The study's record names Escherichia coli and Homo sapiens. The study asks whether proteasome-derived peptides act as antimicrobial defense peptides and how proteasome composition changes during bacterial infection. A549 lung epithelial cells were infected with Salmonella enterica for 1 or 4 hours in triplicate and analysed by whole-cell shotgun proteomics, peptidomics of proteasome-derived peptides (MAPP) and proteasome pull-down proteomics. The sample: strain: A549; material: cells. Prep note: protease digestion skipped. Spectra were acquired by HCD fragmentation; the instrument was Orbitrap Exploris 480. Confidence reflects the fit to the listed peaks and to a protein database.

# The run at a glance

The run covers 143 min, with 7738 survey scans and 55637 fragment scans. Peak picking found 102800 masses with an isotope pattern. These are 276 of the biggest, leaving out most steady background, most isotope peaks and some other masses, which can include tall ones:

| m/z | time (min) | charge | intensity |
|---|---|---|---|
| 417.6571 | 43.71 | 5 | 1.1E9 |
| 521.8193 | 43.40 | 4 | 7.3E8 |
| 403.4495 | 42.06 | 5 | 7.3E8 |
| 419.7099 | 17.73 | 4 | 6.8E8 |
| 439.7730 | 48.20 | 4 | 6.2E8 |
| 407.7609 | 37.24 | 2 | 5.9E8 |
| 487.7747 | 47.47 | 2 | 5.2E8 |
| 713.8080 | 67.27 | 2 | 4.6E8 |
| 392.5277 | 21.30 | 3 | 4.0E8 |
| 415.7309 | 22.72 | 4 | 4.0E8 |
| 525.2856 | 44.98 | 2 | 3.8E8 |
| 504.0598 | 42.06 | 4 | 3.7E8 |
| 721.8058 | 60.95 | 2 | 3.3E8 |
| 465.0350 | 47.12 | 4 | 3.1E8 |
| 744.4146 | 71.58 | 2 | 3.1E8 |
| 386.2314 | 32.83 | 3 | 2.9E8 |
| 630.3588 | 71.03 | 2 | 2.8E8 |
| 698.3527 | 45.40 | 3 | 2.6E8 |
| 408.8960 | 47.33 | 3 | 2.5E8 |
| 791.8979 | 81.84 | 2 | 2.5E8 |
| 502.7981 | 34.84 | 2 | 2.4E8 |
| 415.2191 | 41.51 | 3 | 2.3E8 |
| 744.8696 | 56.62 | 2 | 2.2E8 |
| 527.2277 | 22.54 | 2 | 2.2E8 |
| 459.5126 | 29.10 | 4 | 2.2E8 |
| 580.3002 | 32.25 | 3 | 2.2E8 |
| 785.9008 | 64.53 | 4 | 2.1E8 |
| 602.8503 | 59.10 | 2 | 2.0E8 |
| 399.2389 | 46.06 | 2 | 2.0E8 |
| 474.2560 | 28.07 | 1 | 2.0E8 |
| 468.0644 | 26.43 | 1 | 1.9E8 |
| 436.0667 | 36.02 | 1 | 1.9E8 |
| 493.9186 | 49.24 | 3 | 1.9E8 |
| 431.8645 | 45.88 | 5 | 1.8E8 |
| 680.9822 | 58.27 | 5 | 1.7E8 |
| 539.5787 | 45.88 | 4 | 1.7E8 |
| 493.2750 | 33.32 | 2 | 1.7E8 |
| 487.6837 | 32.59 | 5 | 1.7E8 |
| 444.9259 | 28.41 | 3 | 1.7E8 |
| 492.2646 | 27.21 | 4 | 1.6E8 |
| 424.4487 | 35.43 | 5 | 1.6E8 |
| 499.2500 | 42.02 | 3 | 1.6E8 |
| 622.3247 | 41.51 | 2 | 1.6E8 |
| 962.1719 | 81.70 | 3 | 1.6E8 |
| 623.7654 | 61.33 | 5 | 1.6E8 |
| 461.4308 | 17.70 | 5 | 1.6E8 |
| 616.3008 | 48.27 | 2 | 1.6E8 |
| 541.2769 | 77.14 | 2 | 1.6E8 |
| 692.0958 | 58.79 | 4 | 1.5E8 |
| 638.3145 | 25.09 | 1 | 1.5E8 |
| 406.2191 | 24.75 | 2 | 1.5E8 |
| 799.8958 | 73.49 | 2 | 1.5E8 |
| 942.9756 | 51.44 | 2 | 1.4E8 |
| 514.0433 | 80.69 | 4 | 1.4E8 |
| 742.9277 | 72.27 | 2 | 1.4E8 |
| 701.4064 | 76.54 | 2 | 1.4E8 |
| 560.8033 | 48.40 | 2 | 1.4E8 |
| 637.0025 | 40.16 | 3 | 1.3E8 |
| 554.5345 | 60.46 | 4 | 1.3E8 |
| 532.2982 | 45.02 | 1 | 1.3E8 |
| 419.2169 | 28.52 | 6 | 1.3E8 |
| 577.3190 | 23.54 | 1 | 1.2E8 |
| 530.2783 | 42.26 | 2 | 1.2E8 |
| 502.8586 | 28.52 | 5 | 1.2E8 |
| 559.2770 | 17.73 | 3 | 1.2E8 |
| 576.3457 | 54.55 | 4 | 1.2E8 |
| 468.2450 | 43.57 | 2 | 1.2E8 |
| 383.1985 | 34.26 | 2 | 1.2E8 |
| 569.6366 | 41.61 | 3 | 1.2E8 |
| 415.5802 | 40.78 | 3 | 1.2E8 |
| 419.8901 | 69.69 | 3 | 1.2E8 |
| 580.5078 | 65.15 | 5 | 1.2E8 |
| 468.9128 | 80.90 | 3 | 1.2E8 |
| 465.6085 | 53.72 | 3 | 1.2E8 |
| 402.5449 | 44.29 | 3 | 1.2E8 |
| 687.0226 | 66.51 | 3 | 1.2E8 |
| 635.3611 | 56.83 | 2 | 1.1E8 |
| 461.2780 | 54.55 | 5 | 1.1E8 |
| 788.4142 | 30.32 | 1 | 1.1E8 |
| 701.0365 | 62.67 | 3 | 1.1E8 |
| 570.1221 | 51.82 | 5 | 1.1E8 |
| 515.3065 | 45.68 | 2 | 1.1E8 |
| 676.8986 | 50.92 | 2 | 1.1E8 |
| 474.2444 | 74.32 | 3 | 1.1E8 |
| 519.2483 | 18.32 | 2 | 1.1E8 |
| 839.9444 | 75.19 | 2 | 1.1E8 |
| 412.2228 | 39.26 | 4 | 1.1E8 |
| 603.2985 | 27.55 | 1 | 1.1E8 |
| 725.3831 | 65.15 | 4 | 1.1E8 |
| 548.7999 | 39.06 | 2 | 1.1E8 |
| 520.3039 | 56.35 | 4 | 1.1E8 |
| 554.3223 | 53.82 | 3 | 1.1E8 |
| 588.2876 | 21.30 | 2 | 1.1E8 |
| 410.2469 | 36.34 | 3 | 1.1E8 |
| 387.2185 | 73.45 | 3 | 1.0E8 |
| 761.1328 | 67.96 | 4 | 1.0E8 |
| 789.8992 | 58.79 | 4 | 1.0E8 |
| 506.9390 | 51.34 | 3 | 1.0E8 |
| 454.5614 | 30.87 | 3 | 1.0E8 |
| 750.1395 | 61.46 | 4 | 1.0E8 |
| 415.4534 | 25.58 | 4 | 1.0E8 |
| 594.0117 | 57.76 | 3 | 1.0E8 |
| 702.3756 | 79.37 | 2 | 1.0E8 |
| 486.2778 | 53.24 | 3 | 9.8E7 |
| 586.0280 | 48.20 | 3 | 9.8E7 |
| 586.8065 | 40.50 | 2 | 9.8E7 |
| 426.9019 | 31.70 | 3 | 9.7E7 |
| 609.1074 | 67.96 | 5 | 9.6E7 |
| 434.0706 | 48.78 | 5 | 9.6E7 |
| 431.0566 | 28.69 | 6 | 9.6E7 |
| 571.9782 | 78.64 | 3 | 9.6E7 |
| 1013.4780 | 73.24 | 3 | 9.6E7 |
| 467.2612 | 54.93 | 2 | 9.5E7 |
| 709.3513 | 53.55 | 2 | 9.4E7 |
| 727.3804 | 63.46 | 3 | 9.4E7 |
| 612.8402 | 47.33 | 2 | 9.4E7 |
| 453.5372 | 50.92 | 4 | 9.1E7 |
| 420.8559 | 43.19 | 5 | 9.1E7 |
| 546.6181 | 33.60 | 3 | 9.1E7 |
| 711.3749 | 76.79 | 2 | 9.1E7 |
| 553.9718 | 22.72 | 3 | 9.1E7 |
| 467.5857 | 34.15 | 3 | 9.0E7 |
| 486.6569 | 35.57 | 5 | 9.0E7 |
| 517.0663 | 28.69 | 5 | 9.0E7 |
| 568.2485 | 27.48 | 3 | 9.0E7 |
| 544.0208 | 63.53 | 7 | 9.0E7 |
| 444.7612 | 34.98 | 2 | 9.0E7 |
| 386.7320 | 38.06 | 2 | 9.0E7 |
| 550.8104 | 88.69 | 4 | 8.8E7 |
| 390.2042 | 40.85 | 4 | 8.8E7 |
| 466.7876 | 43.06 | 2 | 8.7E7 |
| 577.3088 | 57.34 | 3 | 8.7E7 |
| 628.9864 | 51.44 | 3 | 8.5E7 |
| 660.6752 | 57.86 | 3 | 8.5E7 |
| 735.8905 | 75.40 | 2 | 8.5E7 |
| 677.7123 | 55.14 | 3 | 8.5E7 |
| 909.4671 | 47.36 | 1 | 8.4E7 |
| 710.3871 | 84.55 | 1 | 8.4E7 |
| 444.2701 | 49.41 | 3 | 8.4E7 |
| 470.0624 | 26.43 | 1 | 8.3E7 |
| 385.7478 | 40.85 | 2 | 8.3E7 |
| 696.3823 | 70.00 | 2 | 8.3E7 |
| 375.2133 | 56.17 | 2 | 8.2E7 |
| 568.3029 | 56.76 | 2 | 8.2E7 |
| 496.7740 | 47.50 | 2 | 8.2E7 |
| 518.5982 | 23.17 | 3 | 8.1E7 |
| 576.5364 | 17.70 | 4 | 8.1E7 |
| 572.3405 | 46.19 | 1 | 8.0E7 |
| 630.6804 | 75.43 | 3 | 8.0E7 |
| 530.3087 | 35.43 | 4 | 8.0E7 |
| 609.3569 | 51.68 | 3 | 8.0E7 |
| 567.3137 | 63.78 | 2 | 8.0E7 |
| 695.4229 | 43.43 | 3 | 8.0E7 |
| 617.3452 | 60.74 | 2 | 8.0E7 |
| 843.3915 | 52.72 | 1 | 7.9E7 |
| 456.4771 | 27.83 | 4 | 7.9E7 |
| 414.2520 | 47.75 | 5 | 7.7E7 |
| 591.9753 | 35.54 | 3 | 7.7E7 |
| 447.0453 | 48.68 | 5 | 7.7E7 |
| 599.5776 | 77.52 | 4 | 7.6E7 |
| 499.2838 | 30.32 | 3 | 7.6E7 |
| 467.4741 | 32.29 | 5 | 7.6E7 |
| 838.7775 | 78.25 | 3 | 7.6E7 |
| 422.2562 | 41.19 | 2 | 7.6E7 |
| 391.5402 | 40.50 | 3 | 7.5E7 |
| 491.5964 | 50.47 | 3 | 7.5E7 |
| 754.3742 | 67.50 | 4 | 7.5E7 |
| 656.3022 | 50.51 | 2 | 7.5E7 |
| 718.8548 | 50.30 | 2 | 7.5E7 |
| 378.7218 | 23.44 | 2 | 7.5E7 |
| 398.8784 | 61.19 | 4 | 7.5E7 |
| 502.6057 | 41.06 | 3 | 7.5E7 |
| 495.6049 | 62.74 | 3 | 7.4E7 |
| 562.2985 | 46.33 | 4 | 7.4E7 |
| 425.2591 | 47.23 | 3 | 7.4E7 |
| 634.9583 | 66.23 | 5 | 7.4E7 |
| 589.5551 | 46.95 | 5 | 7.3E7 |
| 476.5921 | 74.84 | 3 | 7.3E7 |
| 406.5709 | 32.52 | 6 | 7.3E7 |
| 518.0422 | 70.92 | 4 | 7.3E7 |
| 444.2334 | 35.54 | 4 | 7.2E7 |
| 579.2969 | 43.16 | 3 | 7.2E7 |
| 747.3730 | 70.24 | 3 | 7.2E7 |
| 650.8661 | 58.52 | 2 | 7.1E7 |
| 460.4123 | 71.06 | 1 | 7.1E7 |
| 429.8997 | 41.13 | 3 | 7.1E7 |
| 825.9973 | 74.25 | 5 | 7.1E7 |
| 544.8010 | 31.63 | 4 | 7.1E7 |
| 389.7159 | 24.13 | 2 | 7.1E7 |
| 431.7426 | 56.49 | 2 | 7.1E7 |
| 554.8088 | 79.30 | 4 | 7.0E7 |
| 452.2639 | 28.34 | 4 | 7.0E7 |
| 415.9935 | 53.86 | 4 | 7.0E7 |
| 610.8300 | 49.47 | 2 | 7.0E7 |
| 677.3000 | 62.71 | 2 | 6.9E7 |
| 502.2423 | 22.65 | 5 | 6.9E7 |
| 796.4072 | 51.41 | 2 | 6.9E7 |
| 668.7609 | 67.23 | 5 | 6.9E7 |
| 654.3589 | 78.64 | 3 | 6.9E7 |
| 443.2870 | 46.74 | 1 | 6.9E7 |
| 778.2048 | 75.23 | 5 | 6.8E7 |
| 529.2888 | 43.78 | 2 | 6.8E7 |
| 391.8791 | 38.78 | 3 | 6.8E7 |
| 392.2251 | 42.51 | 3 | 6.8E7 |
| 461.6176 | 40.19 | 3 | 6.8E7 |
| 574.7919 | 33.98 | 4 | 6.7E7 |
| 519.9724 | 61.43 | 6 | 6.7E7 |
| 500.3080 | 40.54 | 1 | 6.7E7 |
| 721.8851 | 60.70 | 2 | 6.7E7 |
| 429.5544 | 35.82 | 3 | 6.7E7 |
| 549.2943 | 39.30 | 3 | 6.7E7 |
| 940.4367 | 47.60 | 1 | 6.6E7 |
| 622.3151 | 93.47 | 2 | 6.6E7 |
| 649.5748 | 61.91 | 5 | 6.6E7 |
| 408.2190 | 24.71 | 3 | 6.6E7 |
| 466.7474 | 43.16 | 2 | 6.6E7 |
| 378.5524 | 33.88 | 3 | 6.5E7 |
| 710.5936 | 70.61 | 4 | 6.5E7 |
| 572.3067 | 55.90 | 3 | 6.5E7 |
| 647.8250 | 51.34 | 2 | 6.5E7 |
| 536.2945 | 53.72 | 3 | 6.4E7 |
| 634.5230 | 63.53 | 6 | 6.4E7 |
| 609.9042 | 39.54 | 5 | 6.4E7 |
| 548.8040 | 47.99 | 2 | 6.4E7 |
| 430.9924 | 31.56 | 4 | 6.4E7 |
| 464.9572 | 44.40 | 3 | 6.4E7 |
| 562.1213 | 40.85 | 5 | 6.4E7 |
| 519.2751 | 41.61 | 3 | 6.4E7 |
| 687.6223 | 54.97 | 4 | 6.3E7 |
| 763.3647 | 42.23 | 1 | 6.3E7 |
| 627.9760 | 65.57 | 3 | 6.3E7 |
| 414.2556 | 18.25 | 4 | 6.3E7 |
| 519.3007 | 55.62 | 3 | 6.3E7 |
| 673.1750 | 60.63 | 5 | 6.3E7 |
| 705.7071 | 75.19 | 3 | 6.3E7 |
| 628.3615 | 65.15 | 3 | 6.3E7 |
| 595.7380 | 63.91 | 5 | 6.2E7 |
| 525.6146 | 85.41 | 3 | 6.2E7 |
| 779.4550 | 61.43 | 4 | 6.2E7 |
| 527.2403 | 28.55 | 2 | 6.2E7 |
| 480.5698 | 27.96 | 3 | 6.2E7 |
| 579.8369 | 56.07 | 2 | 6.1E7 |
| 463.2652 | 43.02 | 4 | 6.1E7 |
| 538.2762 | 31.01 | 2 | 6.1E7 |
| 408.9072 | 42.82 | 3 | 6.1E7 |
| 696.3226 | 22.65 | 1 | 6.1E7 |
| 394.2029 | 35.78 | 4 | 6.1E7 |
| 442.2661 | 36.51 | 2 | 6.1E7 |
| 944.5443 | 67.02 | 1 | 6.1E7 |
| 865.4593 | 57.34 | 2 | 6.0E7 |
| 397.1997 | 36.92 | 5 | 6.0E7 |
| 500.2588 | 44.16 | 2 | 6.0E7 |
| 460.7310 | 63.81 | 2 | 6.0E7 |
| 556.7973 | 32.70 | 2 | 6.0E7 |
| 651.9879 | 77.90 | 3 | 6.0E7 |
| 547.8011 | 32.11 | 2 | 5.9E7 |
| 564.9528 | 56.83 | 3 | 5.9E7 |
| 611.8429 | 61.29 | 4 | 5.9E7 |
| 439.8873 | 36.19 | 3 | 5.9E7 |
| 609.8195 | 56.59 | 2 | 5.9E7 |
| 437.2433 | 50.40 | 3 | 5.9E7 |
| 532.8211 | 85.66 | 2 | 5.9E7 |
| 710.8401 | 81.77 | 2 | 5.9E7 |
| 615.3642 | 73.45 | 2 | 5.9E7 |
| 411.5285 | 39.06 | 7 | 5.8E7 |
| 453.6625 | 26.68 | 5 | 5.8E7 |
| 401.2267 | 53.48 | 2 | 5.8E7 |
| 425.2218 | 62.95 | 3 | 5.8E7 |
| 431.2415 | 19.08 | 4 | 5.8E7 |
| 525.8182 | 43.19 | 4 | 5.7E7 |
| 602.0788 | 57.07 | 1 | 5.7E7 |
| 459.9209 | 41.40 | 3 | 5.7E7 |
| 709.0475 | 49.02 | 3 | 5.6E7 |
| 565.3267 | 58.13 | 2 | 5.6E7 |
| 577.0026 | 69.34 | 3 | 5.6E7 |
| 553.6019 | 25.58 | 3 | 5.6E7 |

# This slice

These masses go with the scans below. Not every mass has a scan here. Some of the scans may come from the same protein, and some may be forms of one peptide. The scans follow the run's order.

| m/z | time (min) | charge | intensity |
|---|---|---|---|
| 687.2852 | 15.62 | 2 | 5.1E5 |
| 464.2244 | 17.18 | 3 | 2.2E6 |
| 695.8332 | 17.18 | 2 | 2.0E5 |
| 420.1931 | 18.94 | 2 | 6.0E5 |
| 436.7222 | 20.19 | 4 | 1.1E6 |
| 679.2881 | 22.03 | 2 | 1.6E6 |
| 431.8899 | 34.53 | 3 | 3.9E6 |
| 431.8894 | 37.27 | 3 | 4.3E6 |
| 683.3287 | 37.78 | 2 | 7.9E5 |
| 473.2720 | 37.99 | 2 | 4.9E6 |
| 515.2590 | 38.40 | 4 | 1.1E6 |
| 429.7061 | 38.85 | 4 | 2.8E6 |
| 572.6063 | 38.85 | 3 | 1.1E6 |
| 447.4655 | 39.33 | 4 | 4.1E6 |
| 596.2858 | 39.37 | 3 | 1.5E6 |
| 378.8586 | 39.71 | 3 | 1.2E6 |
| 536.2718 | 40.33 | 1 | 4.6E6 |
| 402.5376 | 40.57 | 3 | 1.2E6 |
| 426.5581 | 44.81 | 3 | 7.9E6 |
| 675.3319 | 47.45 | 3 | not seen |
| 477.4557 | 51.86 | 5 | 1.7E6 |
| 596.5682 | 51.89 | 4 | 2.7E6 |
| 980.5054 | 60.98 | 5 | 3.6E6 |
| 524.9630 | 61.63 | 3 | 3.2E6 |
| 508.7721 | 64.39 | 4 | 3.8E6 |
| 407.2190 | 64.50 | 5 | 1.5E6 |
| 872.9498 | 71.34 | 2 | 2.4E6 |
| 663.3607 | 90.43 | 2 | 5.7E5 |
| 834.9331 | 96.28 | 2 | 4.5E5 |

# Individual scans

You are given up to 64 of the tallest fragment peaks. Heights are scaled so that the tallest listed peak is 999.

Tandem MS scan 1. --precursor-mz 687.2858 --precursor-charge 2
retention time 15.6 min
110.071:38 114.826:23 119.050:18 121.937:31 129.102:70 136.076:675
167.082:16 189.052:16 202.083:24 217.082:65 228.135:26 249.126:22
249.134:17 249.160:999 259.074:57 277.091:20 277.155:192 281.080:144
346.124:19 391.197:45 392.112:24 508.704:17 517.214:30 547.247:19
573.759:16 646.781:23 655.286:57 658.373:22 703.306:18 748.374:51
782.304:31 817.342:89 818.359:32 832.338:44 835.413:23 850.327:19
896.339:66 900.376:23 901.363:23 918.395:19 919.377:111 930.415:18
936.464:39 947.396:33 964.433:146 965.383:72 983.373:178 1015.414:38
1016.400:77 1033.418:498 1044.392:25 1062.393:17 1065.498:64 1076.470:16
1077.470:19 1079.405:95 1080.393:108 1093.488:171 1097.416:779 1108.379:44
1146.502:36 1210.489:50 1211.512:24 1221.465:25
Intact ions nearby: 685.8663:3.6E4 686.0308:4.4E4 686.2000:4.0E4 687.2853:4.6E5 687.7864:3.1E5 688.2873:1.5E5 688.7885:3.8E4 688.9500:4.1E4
Rank 1: YINSNRSEEM(ox)D
Confidence in the match: 99%
Peak assignments: 136.076 imm(Y), 202.083 internal NS, 217.082 y2-CH4SO, 228.135 internal IN, 249.160 a2, 277.155 b2, 281.080 y2, 346.124 y3-CH4SO, 391.197 b3, 392.112 y3-H2O, 547.247 b9^2+, 655.286 precursor-CH4SO^2+, 748.374 b6, 782.304 y6, 832.338 y7-CH4SO, 835.413 b7, 896.339 y7, 919.377 y8-CH4SO, 983.373 y8, 1033.418 y9-CH4SO, 1065.498 a9, 1076.470 b9-NH3, 1077.470 b9-NH3 13C, 1079.405 y9-H2O, 1080.393 y9-NH3, 1093.488 b9, 1097.416 y9, 1146.502 y10-CH4SO, 1210.489 y10

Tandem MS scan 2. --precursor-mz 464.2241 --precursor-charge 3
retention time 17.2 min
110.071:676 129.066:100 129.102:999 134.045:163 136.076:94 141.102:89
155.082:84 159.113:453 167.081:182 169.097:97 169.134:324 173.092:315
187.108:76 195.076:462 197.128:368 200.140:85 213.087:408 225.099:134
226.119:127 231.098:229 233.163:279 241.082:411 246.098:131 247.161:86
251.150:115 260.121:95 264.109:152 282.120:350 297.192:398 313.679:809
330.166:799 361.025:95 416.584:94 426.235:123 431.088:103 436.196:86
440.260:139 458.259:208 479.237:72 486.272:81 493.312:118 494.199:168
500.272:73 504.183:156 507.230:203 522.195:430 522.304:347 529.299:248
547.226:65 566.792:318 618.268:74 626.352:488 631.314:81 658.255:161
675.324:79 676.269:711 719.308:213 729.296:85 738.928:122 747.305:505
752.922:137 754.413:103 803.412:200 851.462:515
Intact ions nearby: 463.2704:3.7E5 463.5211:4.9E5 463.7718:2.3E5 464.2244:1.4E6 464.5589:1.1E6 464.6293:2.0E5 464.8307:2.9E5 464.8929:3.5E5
Rank 1: EEGSHPGAPAKPVD
Confidence in the match: 99%
Peak assignments: 110.071 imm(H), 129.066 internal GA, 134.045 y1, 141.102 internal AP-CO, 155.082 internal PG, 169.097 internal AP, 169.134 internal PV-CO, 197.128 internal PV, 200.140 internal AK, 225.099 internal SH, 226.119 internal PGA, 231.098 a2, 241.082 b2-H2O, 264.109 internal GSH-H2O, 282.120 internal GSH, 297.192 internal PAK, 313.679 y6^2+, 330.166 y3, 426.235 y9^2+, 458.259 y4, 493.312 internal PAKPV, 522.195 b5-H2O, 522.304 internal PGAPAK, 529.299 y5, 566.792 y12^2+, 626.352 y6, 631.314 y13^2+, 676.269 b7-H2O, 747.305 b8-H2O, 754.413 y8, 851.462 y9

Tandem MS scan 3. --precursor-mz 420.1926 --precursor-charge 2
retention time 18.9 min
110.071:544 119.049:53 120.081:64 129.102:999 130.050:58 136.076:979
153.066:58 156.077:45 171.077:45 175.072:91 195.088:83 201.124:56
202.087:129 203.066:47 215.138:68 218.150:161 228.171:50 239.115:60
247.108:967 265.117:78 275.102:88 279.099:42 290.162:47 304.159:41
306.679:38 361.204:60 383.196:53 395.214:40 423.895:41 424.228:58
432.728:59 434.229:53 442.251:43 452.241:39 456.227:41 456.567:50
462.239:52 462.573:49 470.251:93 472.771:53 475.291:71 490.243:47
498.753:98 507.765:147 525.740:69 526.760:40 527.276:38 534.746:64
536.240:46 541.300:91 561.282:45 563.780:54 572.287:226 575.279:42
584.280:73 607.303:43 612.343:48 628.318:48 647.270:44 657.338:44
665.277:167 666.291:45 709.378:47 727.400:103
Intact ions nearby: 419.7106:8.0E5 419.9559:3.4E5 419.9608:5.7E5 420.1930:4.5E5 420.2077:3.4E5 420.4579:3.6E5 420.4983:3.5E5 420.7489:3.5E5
Rank 1: no confident match

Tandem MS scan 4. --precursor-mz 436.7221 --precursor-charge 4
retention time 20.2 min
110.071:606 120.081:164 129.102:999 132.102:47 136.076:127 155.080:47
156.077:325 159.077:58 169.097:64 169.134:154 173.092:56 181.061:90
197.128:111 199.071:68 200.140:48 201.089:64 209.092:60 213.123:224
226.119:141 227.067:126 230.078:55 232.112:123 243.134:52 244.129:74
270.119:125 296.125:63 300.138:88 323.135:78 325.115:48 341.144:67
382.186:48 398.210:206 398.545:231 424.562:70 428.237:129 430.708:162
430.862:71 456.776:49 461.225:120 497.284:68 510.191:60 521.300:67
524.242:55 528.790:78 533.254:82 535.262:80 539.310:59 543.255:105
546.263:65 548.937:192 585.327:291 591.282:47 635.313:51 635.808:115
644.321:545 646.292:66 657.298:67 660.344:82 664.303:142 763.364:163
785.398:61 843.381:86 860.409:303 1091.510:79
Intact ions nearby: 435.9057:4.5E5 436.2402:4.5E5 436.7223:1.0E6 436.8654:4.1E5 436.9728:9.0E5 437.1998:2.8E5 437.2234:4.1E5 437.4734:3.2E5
Rank 1: VNDKPVCKPCYVKNH
Confidence in the match: 99%
Peak assignments: 110.071 imm(H), 136.076 imm(Y), 156.077 y1, 270.119 y2, 300.138 internal PVC, 382.186 y6^2+, 398.210 y3, 430.708 y7^2+, 497.284 y4, 546.263 y9^2+, 548.937 y14^3+, 635.808 y11-NH3^2+, 644.321 y11^2+, 660.344 y5, 763.364 y6, 843.381 y7-NH3, 860.409 y7, 1091.510 y9

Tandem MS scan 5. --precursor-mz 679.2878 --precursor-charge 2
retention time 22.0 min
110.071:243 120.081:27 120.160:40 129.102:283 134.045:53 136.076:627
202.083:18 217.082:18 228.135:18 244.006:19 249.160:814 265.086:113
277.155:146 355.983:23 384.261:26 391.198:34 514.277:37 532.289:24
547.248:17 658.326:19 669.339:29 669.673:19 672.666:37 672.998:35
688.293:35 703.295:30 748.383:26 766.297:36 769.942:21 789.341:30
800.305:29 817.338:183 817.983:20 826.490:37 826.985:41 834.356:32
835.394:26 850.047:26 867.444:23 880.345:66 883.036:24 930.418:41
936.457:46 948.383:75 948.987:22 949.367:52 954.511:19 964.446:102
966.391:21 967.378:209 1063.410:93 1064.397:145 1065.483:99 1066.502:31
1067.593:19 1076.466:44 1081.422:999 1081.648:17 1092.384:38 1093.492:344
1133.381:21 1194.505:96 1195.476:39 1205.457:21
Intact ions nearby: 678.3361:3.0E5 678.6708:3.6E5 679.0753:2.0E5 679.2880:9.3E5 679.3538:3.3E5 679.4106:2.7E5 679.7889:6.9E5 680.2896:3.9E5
Relative to scan 1, this peptide measures about 16.00 Da lighter. Shared peaks include that scan's b2, b3, b9 and b9^2+. Moved by the same mass: scan 1's y2 to 265.086, y6 to 766.297, y7 to 880.345, y8 to 967.378, y9 to 1081.422.
Rank 1: YINSNRSEEMD
Confidence in the match: 99%
Peak assignments: 134.045 y1, 136.076 imm(Y), 202.083 internal NS, 217.082 internal SE, 228.135 internal IN, 249.160 a2, 265.086 y2, 277.155 b2, 391.198 b3, 547.248 b9^2+, 766.297 y6, 880.345 y7, 936.457 a8, 949.367 y8-H2O, 964.446 b8, 967.378 y8, 1063.410 y9-H2O, 1064.397 y9-NH3, 1076.466 b9-NH3, 1081.422 y9, 1093.492 b9, 1194.505 y10

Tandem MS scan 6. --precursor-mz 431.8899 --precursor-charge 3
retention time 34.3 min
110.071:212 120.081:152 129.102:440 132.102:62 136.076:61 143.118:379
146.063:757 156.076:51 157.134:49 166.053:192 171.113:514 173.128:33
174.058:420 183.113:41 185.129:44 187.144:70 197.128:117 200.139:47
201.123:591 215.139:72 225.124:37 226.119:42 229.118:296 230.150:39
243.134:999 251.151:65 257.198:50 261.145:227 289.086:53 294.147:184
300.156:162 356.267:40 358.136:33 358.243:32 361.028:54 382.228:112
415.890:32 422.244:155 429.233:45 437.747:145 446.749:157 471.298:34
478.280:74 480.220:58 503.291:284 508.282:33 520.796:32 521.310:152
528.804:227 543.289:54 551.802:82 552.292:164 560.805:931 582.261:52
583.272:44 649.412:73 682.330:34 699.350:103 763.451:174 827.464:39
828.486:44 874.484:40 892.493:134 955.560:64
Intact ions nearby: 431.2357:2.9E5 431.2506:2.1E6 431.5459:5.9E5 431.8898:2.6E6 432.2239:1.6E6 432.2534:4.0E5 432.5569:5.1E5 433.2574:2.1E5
Rank 1: (ac)-MDLENKVKKM(ox)
Confidence in the match: 99%
Peak assignments: 146.063 a1, 166.053 y1, 174.058 b1, 201.123 internal DL-CO, 215.139 internal LE-CO, 225.124 internal LE-H2O, 229.118 internal DL, 230.150 y2-CH4SO, 243.134 internal LE, 257.198 internal KK, 289.086 b2, 294.147 y2, 356.267 internal KVK, 358.243 y3-CH4SO, 382.228 y6^2+, 422.244 y3, 437.747 y7-H2O^2+, 446.749 y7^2+, 503.291 y8^2+, 521.310 y4, 528.804 y9-CH4SO^2+, 551.802 y9-H2O^2+, 552.292 y9-NH3^2+, 560.805 y9^2+, 649.412 y5, 763.451 y6, 874.484 y7-H2O, 892.493 y7

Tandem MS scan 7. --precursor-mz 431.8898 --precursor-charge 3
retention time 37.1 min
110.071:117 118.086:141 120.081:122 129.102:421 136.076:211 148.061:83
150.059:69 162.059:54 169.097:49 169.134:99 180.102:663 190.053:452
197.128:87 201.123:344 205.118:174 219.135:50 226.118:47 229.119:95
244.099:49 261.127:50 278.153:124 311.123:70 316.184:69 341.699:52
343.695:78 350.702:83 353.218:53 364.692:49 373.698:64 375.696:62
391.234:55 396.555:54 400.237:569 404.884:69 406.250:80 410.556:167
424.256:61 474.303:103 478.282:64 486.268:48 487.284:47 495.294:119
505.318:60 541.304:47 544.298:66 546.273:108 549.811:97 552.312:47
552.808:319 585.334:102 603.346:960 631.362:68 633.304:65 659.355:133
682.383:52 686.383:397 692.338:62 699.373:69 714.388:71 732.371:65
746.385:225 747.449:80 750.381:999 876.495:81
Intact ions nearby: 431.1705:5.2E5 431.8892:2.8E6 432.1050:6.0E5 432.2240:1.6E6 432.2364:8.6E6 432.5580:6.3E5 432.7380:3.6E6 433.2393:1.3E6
Rank 1: (ac)-M(ox)DLENKVKKM
Confidence in the match: 99%
Peak assignments: 150.059 y1, 162.059 a1, 190.053 b1, 261.127 y2-NH3, 278.153 y2, 406.250 y3, 410.556 precursor-CH4SO^3+, 495.294 y8^2+, 505.318 y4, 544.298 y9-NH3^2+, 552.808 y9^2+, 747.449 y6, 876.495 y7

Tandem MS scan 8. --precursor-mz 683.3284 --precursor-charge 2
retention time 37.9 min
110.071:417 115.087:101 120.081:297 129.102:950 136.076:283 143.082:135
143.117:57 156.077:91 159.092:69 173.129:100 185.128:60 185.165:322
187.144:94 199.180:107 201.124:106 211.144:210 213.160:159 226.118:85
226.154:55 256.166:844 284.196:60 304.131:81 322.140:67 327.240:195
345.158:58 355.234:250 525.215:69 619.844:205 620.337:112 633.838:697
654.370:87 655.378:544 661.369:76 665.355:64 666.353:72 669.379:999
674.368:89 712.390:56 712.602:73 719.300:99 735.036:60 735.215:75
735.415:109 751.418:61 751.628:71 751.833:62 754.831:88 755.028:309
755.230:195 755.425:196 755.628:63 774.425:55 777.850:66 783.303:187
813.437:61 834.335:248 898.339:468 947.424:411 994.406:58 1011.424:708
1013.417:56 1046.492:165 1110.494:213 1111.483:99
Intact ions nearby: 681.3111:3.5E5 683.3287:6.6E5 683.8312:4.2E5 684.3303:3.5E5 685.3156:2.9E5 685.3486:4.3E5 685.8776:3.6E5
Rank 1: AALVIDNGSGM(ox)CKA
Confidence in the match: 90%
Peak assignments: 115.087 a2, 143.082 b2, 201.124 y2-NH3, 256.166 b3, 284.196 internal ALV, 304.131 y3-NH3, 327.240 a4, 355.234 b4, 525.215 y5, 898.339 y9, 947.424 y10-CH4SO, 994.406 y10-NH3, 1011.424 y10, 1046.492 y11-CH4SO, 1110.494 y11

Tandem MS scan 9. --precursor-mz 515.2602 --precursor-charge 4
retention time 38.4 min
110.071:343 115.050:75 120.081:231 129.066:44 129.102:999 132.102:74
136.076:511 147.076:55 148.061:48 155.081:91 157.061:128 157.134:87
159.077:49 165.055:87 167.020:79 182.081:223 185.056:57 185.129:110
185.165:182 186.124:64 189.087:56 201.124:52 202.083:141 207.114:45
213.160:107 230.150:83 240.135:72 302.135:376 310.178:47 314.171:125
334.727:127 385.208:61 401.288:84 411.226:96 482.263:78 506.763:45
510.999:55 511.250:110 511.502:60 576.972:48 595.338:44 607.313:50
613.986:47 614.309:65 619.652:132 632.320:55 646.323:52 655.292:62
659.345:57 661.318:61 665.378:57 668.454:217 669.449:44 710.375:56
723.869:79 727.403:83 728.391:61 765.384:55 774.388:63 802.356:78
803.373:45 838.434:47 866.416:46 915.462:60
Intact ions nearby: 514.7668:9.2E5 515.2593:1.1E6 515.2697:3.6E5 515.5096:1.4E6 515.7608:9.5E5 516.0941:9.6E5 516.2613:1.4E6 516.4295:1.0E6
Rank 1: SNEEDRKVGKLFEDTKY
Confidence in the match: 90%
Peak assignments: 120.081 imm(F), 136.076 imm(Y), 147.076 y2-NH3^2+, 182.081 y1, 185.056 b2-NH3, 202.083 b2, 310.178 y2, 411.226 y3, 510.999 precursor-NH3^4+, 511.250 precursor-NH3^4+ 13C, 511.502 precursor-NH3^4+ 13C2, 619.652 y15^3+, 655.292 y5, 802.356 y6, 866.416 b15-NH3^2+, 915.462 y7

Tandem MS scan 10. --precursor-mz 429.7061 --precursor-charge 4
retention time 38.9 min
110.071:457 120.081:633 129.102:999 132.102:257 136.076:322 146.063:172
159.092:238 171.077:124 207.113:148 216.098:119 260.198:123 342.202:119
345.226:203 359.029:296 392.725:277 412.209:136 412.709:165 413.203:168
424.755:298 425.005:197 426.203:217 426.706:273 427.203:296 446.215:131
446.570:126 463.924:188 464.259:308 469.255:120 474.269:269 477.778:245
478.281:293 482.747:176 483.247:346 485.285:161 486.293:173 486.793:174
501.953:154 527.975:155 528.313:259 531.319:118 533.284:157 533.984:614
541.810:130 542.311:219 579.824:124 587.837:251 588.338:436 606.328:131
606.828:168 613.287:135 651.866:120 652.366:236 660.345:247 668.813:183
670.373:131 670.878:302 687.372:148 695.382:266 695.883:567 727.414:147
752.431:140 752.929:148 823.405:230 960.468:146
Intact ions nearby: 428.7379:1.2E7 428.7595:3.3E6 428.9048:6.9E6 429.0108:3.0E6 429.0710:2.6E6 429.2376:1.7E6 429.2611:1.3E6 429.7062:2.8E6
Rank 1: QSFQAGHHYWEVRA
Confidence in the match: 98%
Peak assignments: 110.071 imm(H), 120.081 imm(F), 136.076 imm(Y), 159.092 imm(W), 216.098 b2, 345.226 y3, 412.209 y6^2+, 474.269 y4, 613.287 y10^2+, 660.345 y5, 668.813 y11-NH3^2+, 823.405 y6, 960.468 y7

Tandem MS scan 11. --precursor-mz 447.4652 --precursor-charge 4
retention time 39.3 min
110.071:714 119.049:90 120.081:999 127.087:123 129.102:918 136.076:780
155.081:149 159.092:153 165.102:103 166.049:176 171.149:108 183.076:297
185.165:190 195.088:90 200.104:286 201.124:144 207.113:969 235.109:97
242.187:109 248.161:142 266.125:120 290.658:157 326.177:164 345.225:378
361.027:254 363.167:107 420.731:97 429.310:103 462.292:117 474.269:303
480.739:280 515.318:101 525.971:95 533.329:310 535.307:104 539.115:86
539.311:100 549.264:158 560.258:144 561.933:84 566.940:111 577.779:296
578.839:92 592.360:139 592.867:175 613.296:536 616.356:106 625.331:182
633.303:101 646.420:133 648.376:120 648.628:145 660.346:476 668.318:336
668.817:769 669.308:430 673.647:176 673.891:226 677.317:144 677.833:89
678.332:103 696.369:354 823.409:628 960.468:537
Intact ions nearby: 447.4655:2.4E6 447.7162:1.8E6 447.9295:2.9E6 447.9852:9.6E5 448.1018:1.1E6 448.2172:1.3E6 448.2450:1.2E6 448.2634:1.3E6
Compared with scan 10, the neutral mass is about 71.04 Da heavier. Shared peaks include that scan's y3, y4, y5, y6, y7 and y10^2+.
Rank 1: AQSFQAGHHYWEVRA
Confidence in the match: 99%
Peak assignments: 110.071 imm(H), 120.081 imm(F), 136.076 imm(Y), 159.092 imm(W), 183.076 b2-NH3, 195.088 internal GH, 200.104 b2, 207.113 internal SF-CO, 235.109 internal SF, 266.125 internal AGH, 345.225 y3, 363.167 internal QSF, 474.269 y4, 480.739 y7^2+, 549.264 y8^2+, 577.779 y9^2+, 613.296 y10^2+, 633.303 b6, 660.346 y5, 668.318 y11-H2O^2+, 668.817 y11-NH3^2+, 677.317 y11^2+, 823.409 y6, 960.468 y7

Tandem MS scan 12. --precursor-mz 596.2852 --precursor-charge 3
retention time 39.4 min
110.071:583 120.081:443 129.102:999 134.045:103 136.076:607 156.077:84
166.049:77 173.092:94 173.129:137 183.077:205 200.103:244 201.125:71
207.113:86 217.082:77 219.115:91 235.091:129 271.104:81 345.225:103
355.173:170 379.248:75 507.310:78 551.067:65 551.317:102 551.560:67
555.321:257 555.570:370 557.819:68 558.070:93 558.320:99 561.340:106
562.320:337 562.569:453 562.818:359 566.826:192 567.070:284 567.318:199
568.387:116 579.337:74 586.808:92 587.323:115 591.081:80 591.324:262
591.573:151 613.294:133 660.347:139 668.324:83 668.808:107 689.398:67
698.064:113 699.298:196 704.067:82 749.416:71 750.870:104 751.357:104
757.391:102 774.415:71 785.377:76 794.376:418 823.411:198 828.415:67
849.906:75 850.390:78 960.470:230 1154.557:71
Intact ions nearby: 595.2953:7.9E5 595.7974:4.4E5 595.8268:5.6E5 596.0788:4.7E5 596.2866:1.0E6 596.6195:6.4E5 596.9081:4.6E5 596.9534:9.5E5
The same neutral mass as scan 11, at another charge and at about the same time. The peaks in common include that scan's b2, y3, y5, y6, y7 and y10^2+.
Rank 1: AQSFQAGHHYWEVRA
Confidence in the match: 99%
Peak assignments: 110.071 imm(H), 120.081 imm(F), 136.076 imm(Y), 183.077 b2-NH3, 200.103 b2, 345.225 y3, 613.294 y10^2+, 660.347 y5, 668.324 y11-H2O^2+, 668.808 y11-NH3^2+, 785.377 y13-H2O^2+, 794.376 y13^2+, 823.411 y6, 960.470 y7, 1154.557 y9

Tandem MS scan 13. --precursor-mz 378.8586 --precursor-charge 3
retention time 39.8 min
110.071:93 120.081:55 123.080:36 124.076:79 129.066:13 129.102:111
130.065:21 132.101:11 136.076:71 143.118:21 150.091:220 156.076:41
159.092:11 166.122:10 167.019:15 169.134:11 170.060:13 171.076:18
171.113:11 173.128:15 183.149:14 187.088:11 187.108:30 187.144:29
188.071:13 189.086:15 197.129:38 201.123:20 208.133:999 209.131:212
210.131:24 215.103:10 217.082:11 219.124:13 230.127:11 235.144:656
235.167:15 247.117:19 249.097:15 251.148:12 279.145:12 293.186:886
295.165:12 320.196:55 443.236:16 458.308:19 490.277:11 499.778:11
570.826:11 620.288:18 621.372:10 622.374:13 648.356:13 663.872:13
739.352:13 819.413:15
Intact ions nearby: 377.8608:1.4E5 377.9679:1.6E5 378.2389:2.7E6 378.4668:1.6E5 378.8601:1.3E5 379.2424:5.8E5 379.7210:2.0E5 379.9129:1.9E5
Rank 1: TDVAKGMHYL
Confidence in the match: 90%
Peak assignments: 110.071 imm(H), 132.101 y1, 136.076 imm(Y), 189.086 a2, 217.082 b2, 295.165 y2, 620.288 y5, 819.413 y7

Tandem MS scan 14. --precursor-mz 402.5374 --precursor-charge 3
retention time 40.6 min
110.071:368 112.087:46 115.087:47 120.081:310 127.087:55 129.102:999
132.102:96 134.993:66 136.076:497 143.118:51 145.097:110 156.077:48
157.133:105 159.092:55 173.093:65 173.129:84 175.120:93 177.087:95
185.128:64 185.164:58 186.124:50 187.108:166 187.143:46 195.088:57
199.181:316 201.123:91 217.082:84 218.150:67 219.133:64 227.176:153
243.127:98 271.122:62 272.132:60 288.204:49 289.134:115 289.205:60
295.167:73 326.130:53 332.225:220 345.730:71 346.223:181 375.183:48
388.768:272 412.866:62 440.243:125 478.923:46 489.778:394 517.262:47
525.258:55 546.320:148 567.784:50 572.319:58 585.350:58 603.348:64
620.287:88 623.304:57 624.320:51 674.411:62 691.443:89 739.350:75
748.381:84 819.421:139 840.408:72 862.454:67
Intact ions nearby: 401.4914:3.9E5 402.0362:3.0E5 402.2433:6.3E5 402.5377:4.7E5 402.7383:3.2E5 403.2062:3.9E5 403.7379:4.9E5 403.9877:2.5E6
Relative to scan 13, the neutral mass is about 71.04 Da heavier. Recurring here: scan 13's y1, y2, y5 and y7.
Rank 1: ATDVAKGMHYL
Confidence in the match: 99%
Peak assignments: 110.071 imm(H), 132.102 y1, 136.076 imm(Y), 145.097 a2, 173.093 b2, 295.167 y2, 326.130 internal GMH, 517.262 y9^2+, 567.784 y10^2+, 620.287 y5, 748.381 y6, 819.421 y7

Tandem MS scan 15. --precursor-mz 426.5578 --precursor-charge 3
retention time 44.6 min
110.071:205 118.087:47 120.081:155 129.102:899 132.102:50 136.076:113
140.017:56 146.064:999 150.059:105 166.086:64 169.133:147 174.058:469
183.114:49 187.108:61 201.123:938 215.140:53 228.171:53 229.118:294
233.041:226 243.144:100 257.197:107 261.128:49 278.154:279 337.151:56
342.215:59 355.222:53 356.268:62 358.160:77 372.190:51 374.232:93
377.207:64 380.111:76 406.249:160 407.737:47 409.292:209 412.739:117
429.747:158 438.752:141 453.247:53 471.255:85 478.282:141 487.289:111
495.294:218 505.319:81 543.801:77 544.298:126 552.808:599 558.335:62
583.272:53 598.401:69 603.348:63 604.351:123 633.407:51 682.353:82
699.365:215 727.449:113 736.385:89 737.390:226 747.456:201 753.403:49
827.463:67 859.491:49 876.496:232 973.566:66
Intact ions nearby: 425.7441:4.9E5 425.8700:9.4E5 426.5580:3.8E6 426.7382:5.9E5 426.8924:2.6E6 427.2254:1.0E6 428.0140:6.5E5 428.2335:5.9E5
Against scan 7, the neutral mass is about 16.00 Da lighter. Recurring here: that scan's y1, y2, y3, y4, y6, y7, y8^2+ and y9^2+. Moved by the same mass: scan 7's b1 to 174.058.
Rank 1: (ac)-MDLENKVKKM
Confidence in the match: 99%
Peak assignments: 146.064 a1, 150.059 y1, 174.058 b1, 261.128 y2-NH3, 278.154 y2, 342.215 internal NKV, 356.268 internal KVK, 358.160 internal DLE, 372.190 internal ENK, 374.232 y6^2+, 406.249 y3, 429.747 y7-H2O^2+, 438.752 y7^2+, 471.255 internal ENKV, 495.294 y8^2+, 505.319 y4, 543.801 y9-H2O^2+, 544.298 y9-NH3^2+, 552.808 y9^2+, 633.407 y5, 747.456 y6, 876.496 y7

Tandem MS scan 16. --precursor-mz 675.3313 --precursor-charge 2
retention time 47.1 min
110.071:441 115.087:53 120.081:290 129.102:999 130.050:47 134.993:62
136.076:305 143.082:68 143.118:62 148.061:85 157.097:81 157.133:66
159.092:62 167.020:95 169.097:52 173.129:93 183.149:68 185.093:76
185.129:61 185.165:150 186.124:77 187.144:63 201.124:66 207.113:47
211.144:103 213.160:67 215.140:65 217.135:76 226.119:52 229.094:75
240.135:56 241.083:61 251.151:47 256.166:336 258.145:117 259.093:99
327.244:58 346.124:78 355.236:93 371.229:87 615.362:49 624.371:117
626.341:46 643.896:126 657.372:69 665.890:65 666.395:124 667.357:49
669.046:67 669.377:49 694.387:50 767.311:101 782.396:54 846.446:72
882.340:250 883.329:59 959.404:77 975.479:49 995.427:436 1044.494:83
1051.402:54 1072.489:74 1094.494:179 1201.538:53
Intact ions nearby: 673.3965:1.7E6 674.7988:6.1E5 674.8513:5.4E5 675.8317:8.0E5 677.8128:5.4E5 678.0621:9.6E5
Compared with scan 8, the neutral mass is about 15.99 Da lighter. Recurring here: scan 8's b2, b3 and b4. Shifted by that mass: scan 8's y9 to 882.340, y10 to 995.427, y11 to 1094.494.
Rank 1: AALVIDNGSGMCKA
Confidence in the match: 90%
Peak assignments: 115.087 a2, 143.082 b2, 201.124 y2-NH3, 256.166 b3, 355.236 b4, 767.311 y8, 882.340 y9, 995.427 y10, 1094.494 y11

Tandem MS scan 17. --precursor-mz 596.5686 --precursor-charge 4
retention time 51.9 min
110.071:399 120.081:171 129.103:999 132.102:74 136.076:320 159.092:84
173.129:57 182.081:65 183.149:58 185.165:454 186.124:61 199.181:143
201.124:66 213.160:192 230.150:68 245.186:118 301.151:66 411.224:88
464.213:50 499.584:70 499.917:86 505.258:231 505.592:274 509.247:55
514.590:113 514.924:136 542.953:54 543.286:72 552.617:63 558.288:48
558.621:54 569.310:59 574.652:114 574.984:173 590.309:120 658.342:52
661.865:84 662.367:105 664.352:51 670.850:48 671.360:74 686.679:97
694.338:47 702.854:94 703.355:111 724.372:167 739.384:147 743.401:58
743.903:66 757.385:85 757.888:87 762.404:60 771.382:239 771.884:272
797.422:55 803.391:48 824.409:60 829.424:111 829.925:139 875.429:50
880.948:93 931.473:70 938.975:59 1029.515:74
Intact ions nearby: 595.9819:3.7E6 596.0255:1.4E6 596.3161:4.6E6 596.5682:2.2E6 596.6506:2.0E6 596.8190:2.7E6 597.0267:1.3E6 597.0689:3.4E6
Rank 1: VLLSNEEDRKVGKLFEDTKY
Confidence in the match: 90%
Peak assignments: 120.081 imm(F), 136.076 imm(Y), 182.081 y1, 185.165 a2, 213.160 b2, 411.224 y3, 661.865 b12-H2O^2+, 662.367 b12-H2O^2+ 13C, 686.679 y17^3+, 724.372 y18^3+, 1029.515 y17^2+

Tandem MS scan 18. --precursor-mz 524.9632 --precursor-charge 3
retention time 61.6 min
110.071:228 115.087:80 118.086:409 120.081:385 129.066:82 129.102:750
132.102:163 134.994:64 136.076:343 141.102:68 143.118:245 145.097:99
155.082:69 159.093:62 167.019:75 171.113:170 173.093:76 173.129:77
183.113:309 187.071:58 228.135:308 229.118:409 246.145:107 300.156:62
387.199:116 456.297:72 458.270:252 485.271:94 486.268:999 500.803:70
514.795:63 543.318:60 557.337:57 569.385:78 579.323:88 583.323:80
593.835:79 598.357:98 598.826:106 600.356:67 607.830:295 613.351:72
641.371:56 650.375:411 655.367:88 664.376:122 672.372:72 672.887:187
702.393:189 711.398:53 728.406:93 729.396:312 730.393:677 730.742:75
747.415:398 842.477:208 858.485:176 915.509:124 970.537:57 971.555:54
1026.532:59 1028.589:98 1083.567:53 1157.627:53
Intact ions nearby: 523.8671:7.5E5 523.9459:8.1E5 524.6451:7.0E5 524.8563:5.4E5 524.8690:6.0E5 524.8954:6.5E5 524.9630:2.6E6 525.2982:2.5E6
Rank 1: TREVPFKGLEGLQV
Confidence in the match: 99%
Peak assignments: 118.086 y1, 120.081 imm(F), 143.118 internal GL-CO, 171.113 internal GL, 187.071 internal EG, 228.135 y2-H2O, 229.118 y2-NH3, 246.145 y2, 300.156 internal GLE, 387.199 b3, 458.270 a4, 486.268 b4, 514.795 b9^2+, 579.323 b10^2+, 583.323 b5, 593.835 y11^2+, 598.826 b11-H2O^2+, 607.830 b11^2+, 655.367 b12-H2O^2+, 664.376 b12^2+, 672.372 internal PFKGLE, 702.393 a6, 728.406 b13^2+, 730.393 b6, 858.485 b7, 915.509 b8, 1028.589 b9, 1157.627 b10

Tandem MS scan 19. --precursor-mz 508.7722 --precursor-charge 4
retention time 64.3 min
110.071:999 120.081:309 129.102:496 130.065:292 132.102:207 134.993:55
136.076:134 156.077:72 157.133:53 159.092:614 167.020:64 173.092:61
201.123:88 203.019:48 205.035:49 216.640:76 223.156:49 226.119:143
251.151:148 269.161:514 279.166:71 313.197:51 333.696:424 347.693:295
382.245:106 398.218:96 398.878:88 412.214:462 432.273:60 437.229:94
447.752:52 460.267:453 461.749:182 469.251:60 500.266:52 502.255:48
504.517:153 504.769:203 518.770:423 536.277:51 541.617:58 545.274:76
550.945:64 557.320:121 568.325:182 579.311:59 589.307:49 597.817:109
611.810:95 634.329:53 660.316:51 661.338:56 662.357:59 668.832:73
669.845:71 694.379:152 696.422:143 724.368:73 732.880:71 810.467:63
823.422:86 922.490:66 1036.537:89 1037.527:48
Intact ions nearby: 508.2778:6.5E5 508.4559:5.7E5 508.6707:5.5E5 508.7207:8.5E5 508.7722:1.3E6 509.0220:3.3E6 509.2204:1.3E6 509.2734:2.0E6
Rank 1: GRVFPHEVNWNKWIHL
Confidence in the match: 99%
Peak assignments: 110.071 imm(H), 120.081 imm(F), 132.102 y1, 159.092 imm(W), 251.151 y2-H2O, 269.161 y2, 279.166 b5^2+, 313.197 b3, 347.693 b6^2+, 382.245 y3, 412.214 b7^2+, 432.273 a4, 437.229 internal WIH, 460.267 b4, 461.749 b8^2+, 504.517 precursor-NH3^4+, 504.769 precursor-NH3^4+ 13C, 518.770 b9^2+, 550.945 b13^3+, 557.320 b5, 568.325 y4, 611.810 b10^2+, 634.329 b15^3+, 660.316 b11-NH3^2+, 661.338 y10-NH3^2+, 668.832 b11^2+, 669.845 y10^2+, 694.379 b6, 696.422 y5, 724.368 b12-NH3^2+, 732.880 b12^2+, 810.467 y6, 823.422 b7, 922.490 b8, 1036.537 b9

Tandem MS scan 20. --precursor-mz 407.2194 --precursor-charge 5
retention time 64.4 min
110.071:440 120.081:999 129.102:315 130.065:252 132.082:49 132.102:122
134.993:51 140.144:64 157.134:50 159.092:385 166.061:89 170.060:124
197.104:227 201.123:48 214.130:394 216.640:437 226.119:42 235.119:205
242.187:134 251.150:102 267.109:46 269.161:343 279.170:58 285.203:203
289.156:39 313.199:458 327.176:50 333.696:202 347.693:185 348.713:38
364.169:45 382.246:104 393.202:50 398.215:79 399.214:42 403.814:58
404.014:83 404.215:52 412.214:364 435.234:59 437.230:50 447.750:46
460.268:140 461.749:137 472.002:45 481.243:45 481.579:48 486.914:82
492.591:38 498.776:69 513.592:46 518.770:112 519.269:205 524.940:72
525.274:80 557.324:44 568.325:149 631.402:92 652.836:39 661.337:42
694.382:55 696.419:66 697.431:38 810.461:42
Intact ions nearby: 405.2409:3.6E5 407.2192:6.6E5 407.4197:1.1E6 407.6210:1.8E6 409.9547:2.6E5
Same neutral mass as scan 19, at another charge and at about the same time. Recurring here: scan 19's b8^2+, b9^2+, y1, y2, y3, y4, y5 and y6.
Rank 1: GRVFPHEVNWNKWIHL
Confidence in the match: 99%
Peak assignments: 110.071 imm(H), 120.081 imm(F), 132.102 y1, 159.092 imm(W), 197.104 b2-NH3, 214.130 b2, 235.119 internal PH, 251.150 y2-H2O, 267.109 internal HE, 269.161 y2, 285.203 a3, 313.199 b3, 347.693 b6^2+, 348.713 y5^2+, 382.246 y3, 403.814 precursor-NH3^5+, 404.014 precursor-NH3^5+ 13C, 404.215 precursor-NH3^5+ 13C2, 412.214 b7^2+, 437.230 internal WIH, 460.268 b4, 461.749 b8^2+, 492.591 y11^3+, 498.776 y7^2+, 518.770 b9^2+, 524.940 y12^3+, 525.274 y12^3+ 13C, 557.324 b5, 568.325 y4, 661.337 y10-NH3^2+, 694.382 b6, 696.419 y5, 810.461 y6

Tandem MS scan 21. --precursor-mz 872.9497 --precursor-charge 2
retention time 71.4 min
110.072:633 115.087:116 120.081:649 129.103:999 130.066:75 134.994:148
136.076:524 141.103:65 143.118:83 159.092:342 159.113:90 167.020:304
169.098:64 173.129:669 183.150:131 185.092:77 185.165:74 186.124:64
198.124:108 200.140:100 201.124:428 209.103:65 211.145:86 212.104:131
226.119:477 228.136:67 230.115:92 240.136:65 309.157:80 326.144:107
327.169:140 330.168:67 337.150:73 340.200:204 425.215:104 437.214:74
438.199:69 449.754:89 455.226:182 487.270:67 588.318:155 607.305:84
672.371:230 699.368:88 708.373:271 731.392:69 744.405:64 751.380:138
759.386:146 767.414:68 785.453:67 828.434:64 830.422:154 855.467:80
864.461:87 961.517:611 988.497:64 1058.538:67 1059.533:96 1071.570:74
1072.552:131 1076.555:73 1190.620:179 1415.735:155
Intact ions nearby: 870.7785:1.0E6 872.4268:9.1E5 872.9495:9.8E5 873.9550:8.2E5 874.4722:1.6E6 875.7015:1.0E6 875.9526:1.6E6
Rank 1: SLEPQTQPLYTFHAL
Confidence in the match: 99%
Peak assignments: 110.072 imm(H), 120.081 imm(F), 136.076 imm(Y), 173.129 a2, 183.150 internal PL-CO, 198.124 internal PQ-CO, 201.124 b2, 209.103 internal HA, 211.145 internal PL, 212.104 internal QT-H2O, 226.119 internal PQ, 230.115 internal QT, 309.157 internal PQT-H2O, 327.169 internal PQT, 330.168 b3, 340.200 y3, 455.226 internal PQTQ, 487.270 y4, 588.318 y5, 699.368 y12-H2O^2+, 708.373 y12^2+, 751.380 y6, 759.386 internal PLYTFH, 864.461 y7, 961.517 y8, 1071.570 y9-H2O, 1072.552 y9-NH3, 1190.620 y10, 1415.735 y12

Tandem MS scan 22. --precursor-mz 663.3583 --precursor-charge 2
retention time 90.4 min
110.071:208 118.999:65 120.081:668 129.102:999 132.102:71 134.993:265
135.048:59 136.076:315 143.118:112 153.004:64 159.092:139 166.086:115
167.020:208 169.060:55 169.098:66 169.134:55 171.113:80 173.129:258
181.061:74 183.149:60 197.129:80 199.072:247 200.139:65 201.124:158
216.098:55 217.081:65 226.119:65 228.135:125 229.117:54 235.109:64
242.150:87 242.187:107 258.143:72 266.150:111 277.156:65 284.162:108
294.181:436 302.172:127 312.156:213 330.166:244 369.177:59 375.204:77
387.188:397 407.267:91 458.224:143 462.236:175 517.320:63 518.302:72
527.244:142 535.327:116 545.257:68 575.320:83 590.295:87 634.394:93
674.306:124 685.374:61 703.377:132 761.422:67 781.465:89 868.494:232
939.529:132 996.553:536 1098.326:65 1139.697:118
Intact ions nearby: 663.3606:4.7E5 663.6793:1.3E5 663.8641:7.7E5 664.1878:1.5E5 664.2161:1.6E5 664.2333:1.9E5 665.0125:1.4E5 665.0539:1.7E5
Rank 1: (ac)-SSLGASFVQIKF
Confidence in the match: 99%
Peak assignments: 120.081 imm(F), 143.118 internal LG-CO, 166.086 y1, 171.113 internal LG, 173.129 internal SL-CO, 199.072 b2-H2O, 200.139 internal VQ-CO, 201.124 internal SL, 216.098 internal GAS, 217.081 b2, 228.135 internal VQ, 235.109 internal SF, 242.150 internal QI, 242.187 internal IK, 258.143 internal SLG, 277.156 y2-NH3, 294.181 y2, 302.172 a3, 312.156 b3-H2O, 330.166 b3, 369.177 b4-H2O, 375.204 internal FVQ, 387.188 b4, 407.267 y3, 458.224 b5, 462.236 internal SFVQ, 518.302 y4-NH3, 527.244 b6-H2O, 535.327 y4, 545.257 b6, 634.394 y5, 781.465 y6, 868.494 y7, 939.529 y8, 996.553 y9

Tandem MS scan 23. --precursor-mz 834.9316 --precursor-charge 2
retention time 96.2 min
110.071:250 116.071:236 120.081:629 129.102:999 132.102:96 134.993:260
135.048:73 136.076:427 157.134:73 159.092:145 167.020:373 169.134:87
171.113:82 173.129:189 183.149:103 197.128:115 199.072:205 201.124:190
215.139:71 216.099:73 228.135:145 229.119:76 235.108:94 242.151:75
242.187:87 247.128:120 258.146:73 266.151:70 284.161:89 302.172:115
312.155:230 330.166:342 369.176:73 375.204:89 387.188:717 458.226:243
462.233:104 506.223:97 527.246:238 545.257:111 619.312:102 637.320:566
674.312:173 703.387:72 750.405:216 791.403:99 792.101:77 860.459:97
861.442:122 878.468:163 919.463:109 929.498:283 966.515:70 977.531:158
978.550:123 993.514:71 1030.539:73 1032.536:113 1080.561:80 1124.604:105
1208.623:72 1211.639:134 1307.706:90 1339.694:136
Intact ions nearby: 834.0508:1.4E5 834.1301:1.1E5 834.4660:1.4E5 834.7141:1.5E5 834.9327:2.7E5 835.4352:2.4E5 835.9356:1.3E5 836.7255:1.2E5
Relative to scan 22, the neutral mass is about 343.15 Da heavier. Recurring here: scan 22's b3, b4, b5 and b6. Moved by the same mass: that scan's y2 to 637.320 (y5 here), y3 to 750.405 (y6 here), y4 to 878.468 (y7 here), y5 to 977.531 (y8 here), y6 to 1124.604 (y9 here).
Rank 1: (ac)-SSLGASFVQIKFDDL
Confidence in the match: 99%
Peak assignments: 120.081 imm(F), 132.102 y1, 171.113 internal LG, 173.129 internal SL-CO, 199.072 b2-H2O, 201.124 internal SL, 216.099 internal GAS, 228.135 internal VQ, 229.119 y2-H2O, 235.108 internal SF, 242.151 internal QI, 242.187 internal IK, 247.128 y2, 258.146 internal SLG, 302.172 a3, 312.155 b3-H2O, 330.166 b3, 369.176 b4-H2O, 375.204 internal FVQ, 387.188 b4, 458.226 b5, 462.233 internal SFVQ, 506.223 internal KFDD, 527.246 b6-H2O, 545.257 b6, 619.312 y5-H2O, 637.320 y5, 674.312 b7-H2O, 750.405 y6, 791.403 b8, 860.459 y7-H2O, 861.442 y7-NH3, 878.468 y7, 919.463 b9, 977.531 y8, 1032.536 b10, 1124.604 y9, 1211.639 y10, 1307.706 b12, 1339.694 y12

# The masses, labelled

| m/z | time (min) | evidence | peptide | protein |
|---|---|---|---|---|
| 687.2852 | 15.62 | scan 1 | YINSNRSEEM(ox)D | MAP3K20 |
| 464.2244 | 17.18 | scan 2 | EEGSHPGAPAKPVD | TRIM65 |
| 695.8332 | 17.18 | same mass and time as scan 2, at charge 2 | EEGSHPGAPAKPVD | TRIM65 |
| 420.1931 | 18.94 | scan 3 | not assigned | - |
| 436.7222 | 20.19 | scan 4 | VNDKPVCKPCYVKNH | TES |
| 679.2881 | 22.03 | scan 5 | YINSNRSEEMD | MAP3K20 |
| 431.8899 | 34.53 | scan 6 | (ac)-MDLENKVKKM(ox) | TES |
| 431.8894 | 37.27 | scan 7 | (ac)-M(ox)DLENKVKKM | TES |
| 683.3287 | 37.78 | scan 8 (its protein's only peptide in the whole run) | AALVIDNGSGM(ox)CKA | ACTG1 (rests on one peptide) |
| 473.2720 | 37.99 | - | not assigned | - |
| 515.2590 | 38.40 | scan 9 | SNEEDRKVGKLFEDTKY | TES |
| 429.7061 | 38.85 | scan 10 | QSFQAGHHYWEVRA | TRIM65 |
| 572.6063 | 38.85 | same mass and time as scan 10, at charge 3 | QSFQAGHHYWEVRA | TRIM65 |
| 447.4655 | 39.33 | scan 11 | AQSFQAGHHYWEVRA | TRIM65 |
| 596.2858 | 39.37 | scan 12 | AQSFQAGHHYWEVRA | TRIM65 |
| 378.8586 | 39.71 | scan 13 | TDVAKGMHYL | MAP3K20 |
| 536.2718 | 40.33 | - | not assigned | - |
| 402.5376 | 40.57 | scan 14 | ATDVAKGMHYL | MAP3K20 |
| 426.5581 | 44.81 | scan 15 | (ac)-MDLENKVKKM | TES |
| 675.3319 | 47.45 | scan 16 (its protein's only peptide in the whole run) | AALVIDNGSGMCKA | ACTG1 (rests on one peptide) |
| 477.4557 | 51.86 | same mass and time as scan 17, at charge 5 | VLLSNEEDRKVGKLFEDTKY | TES |
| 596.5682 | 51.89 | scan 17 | VLLSNEEDRKVGKLFEDTKY | TES |
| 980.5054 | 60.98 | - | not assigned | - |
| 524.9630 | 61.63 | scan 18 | TREVPFKGLEGLQV | MAP3K20 |
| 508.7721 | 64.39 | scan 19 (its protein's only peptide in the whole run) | GRVFPHEVNWNKWIHL | GTF3C1 (rests on one peptide) |
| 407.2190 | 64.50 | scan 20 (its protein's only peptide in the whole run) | GRVFPHEVNWNKWIHL | GTF3C1 (rests on one peptide) |
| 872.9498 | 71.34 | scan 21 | SLEPQTQPLYTFHAL | TRIM65 |
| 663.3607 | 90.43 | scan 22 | (ac)-SSLGASFVQIKF | MAP3K20 |
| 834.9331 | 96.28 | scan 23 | (ac)-SSLGASFVQIKFDDL | MAP3K20 |

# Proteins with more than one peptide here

- Scans 1, 5, 13, 14, 18, 22 and 23: 6 peptides of Mitogen-activated protein kinase kinase kinase 20 (MAP3K20, Q9NYL2). These scans cover residues 2-16, 93-103, 111-121 and 201-214 of its 800 residues.
- Scans 2, 10, 11, 12 and 21: 4 peptides of E3 ubiquitin-protein ligase TRIM65 (TRIM65, Q6PJ69). These scans cover residues 289-302, 376-390 and 466-480 of its 517 residues.
- Scans 4, 6, 7, 9, 15 and 17: 4 peptides of Testin (TES, Q9UGI8). These scans cover residues 1-10, 53-72 and 343-357 of its 421 residues.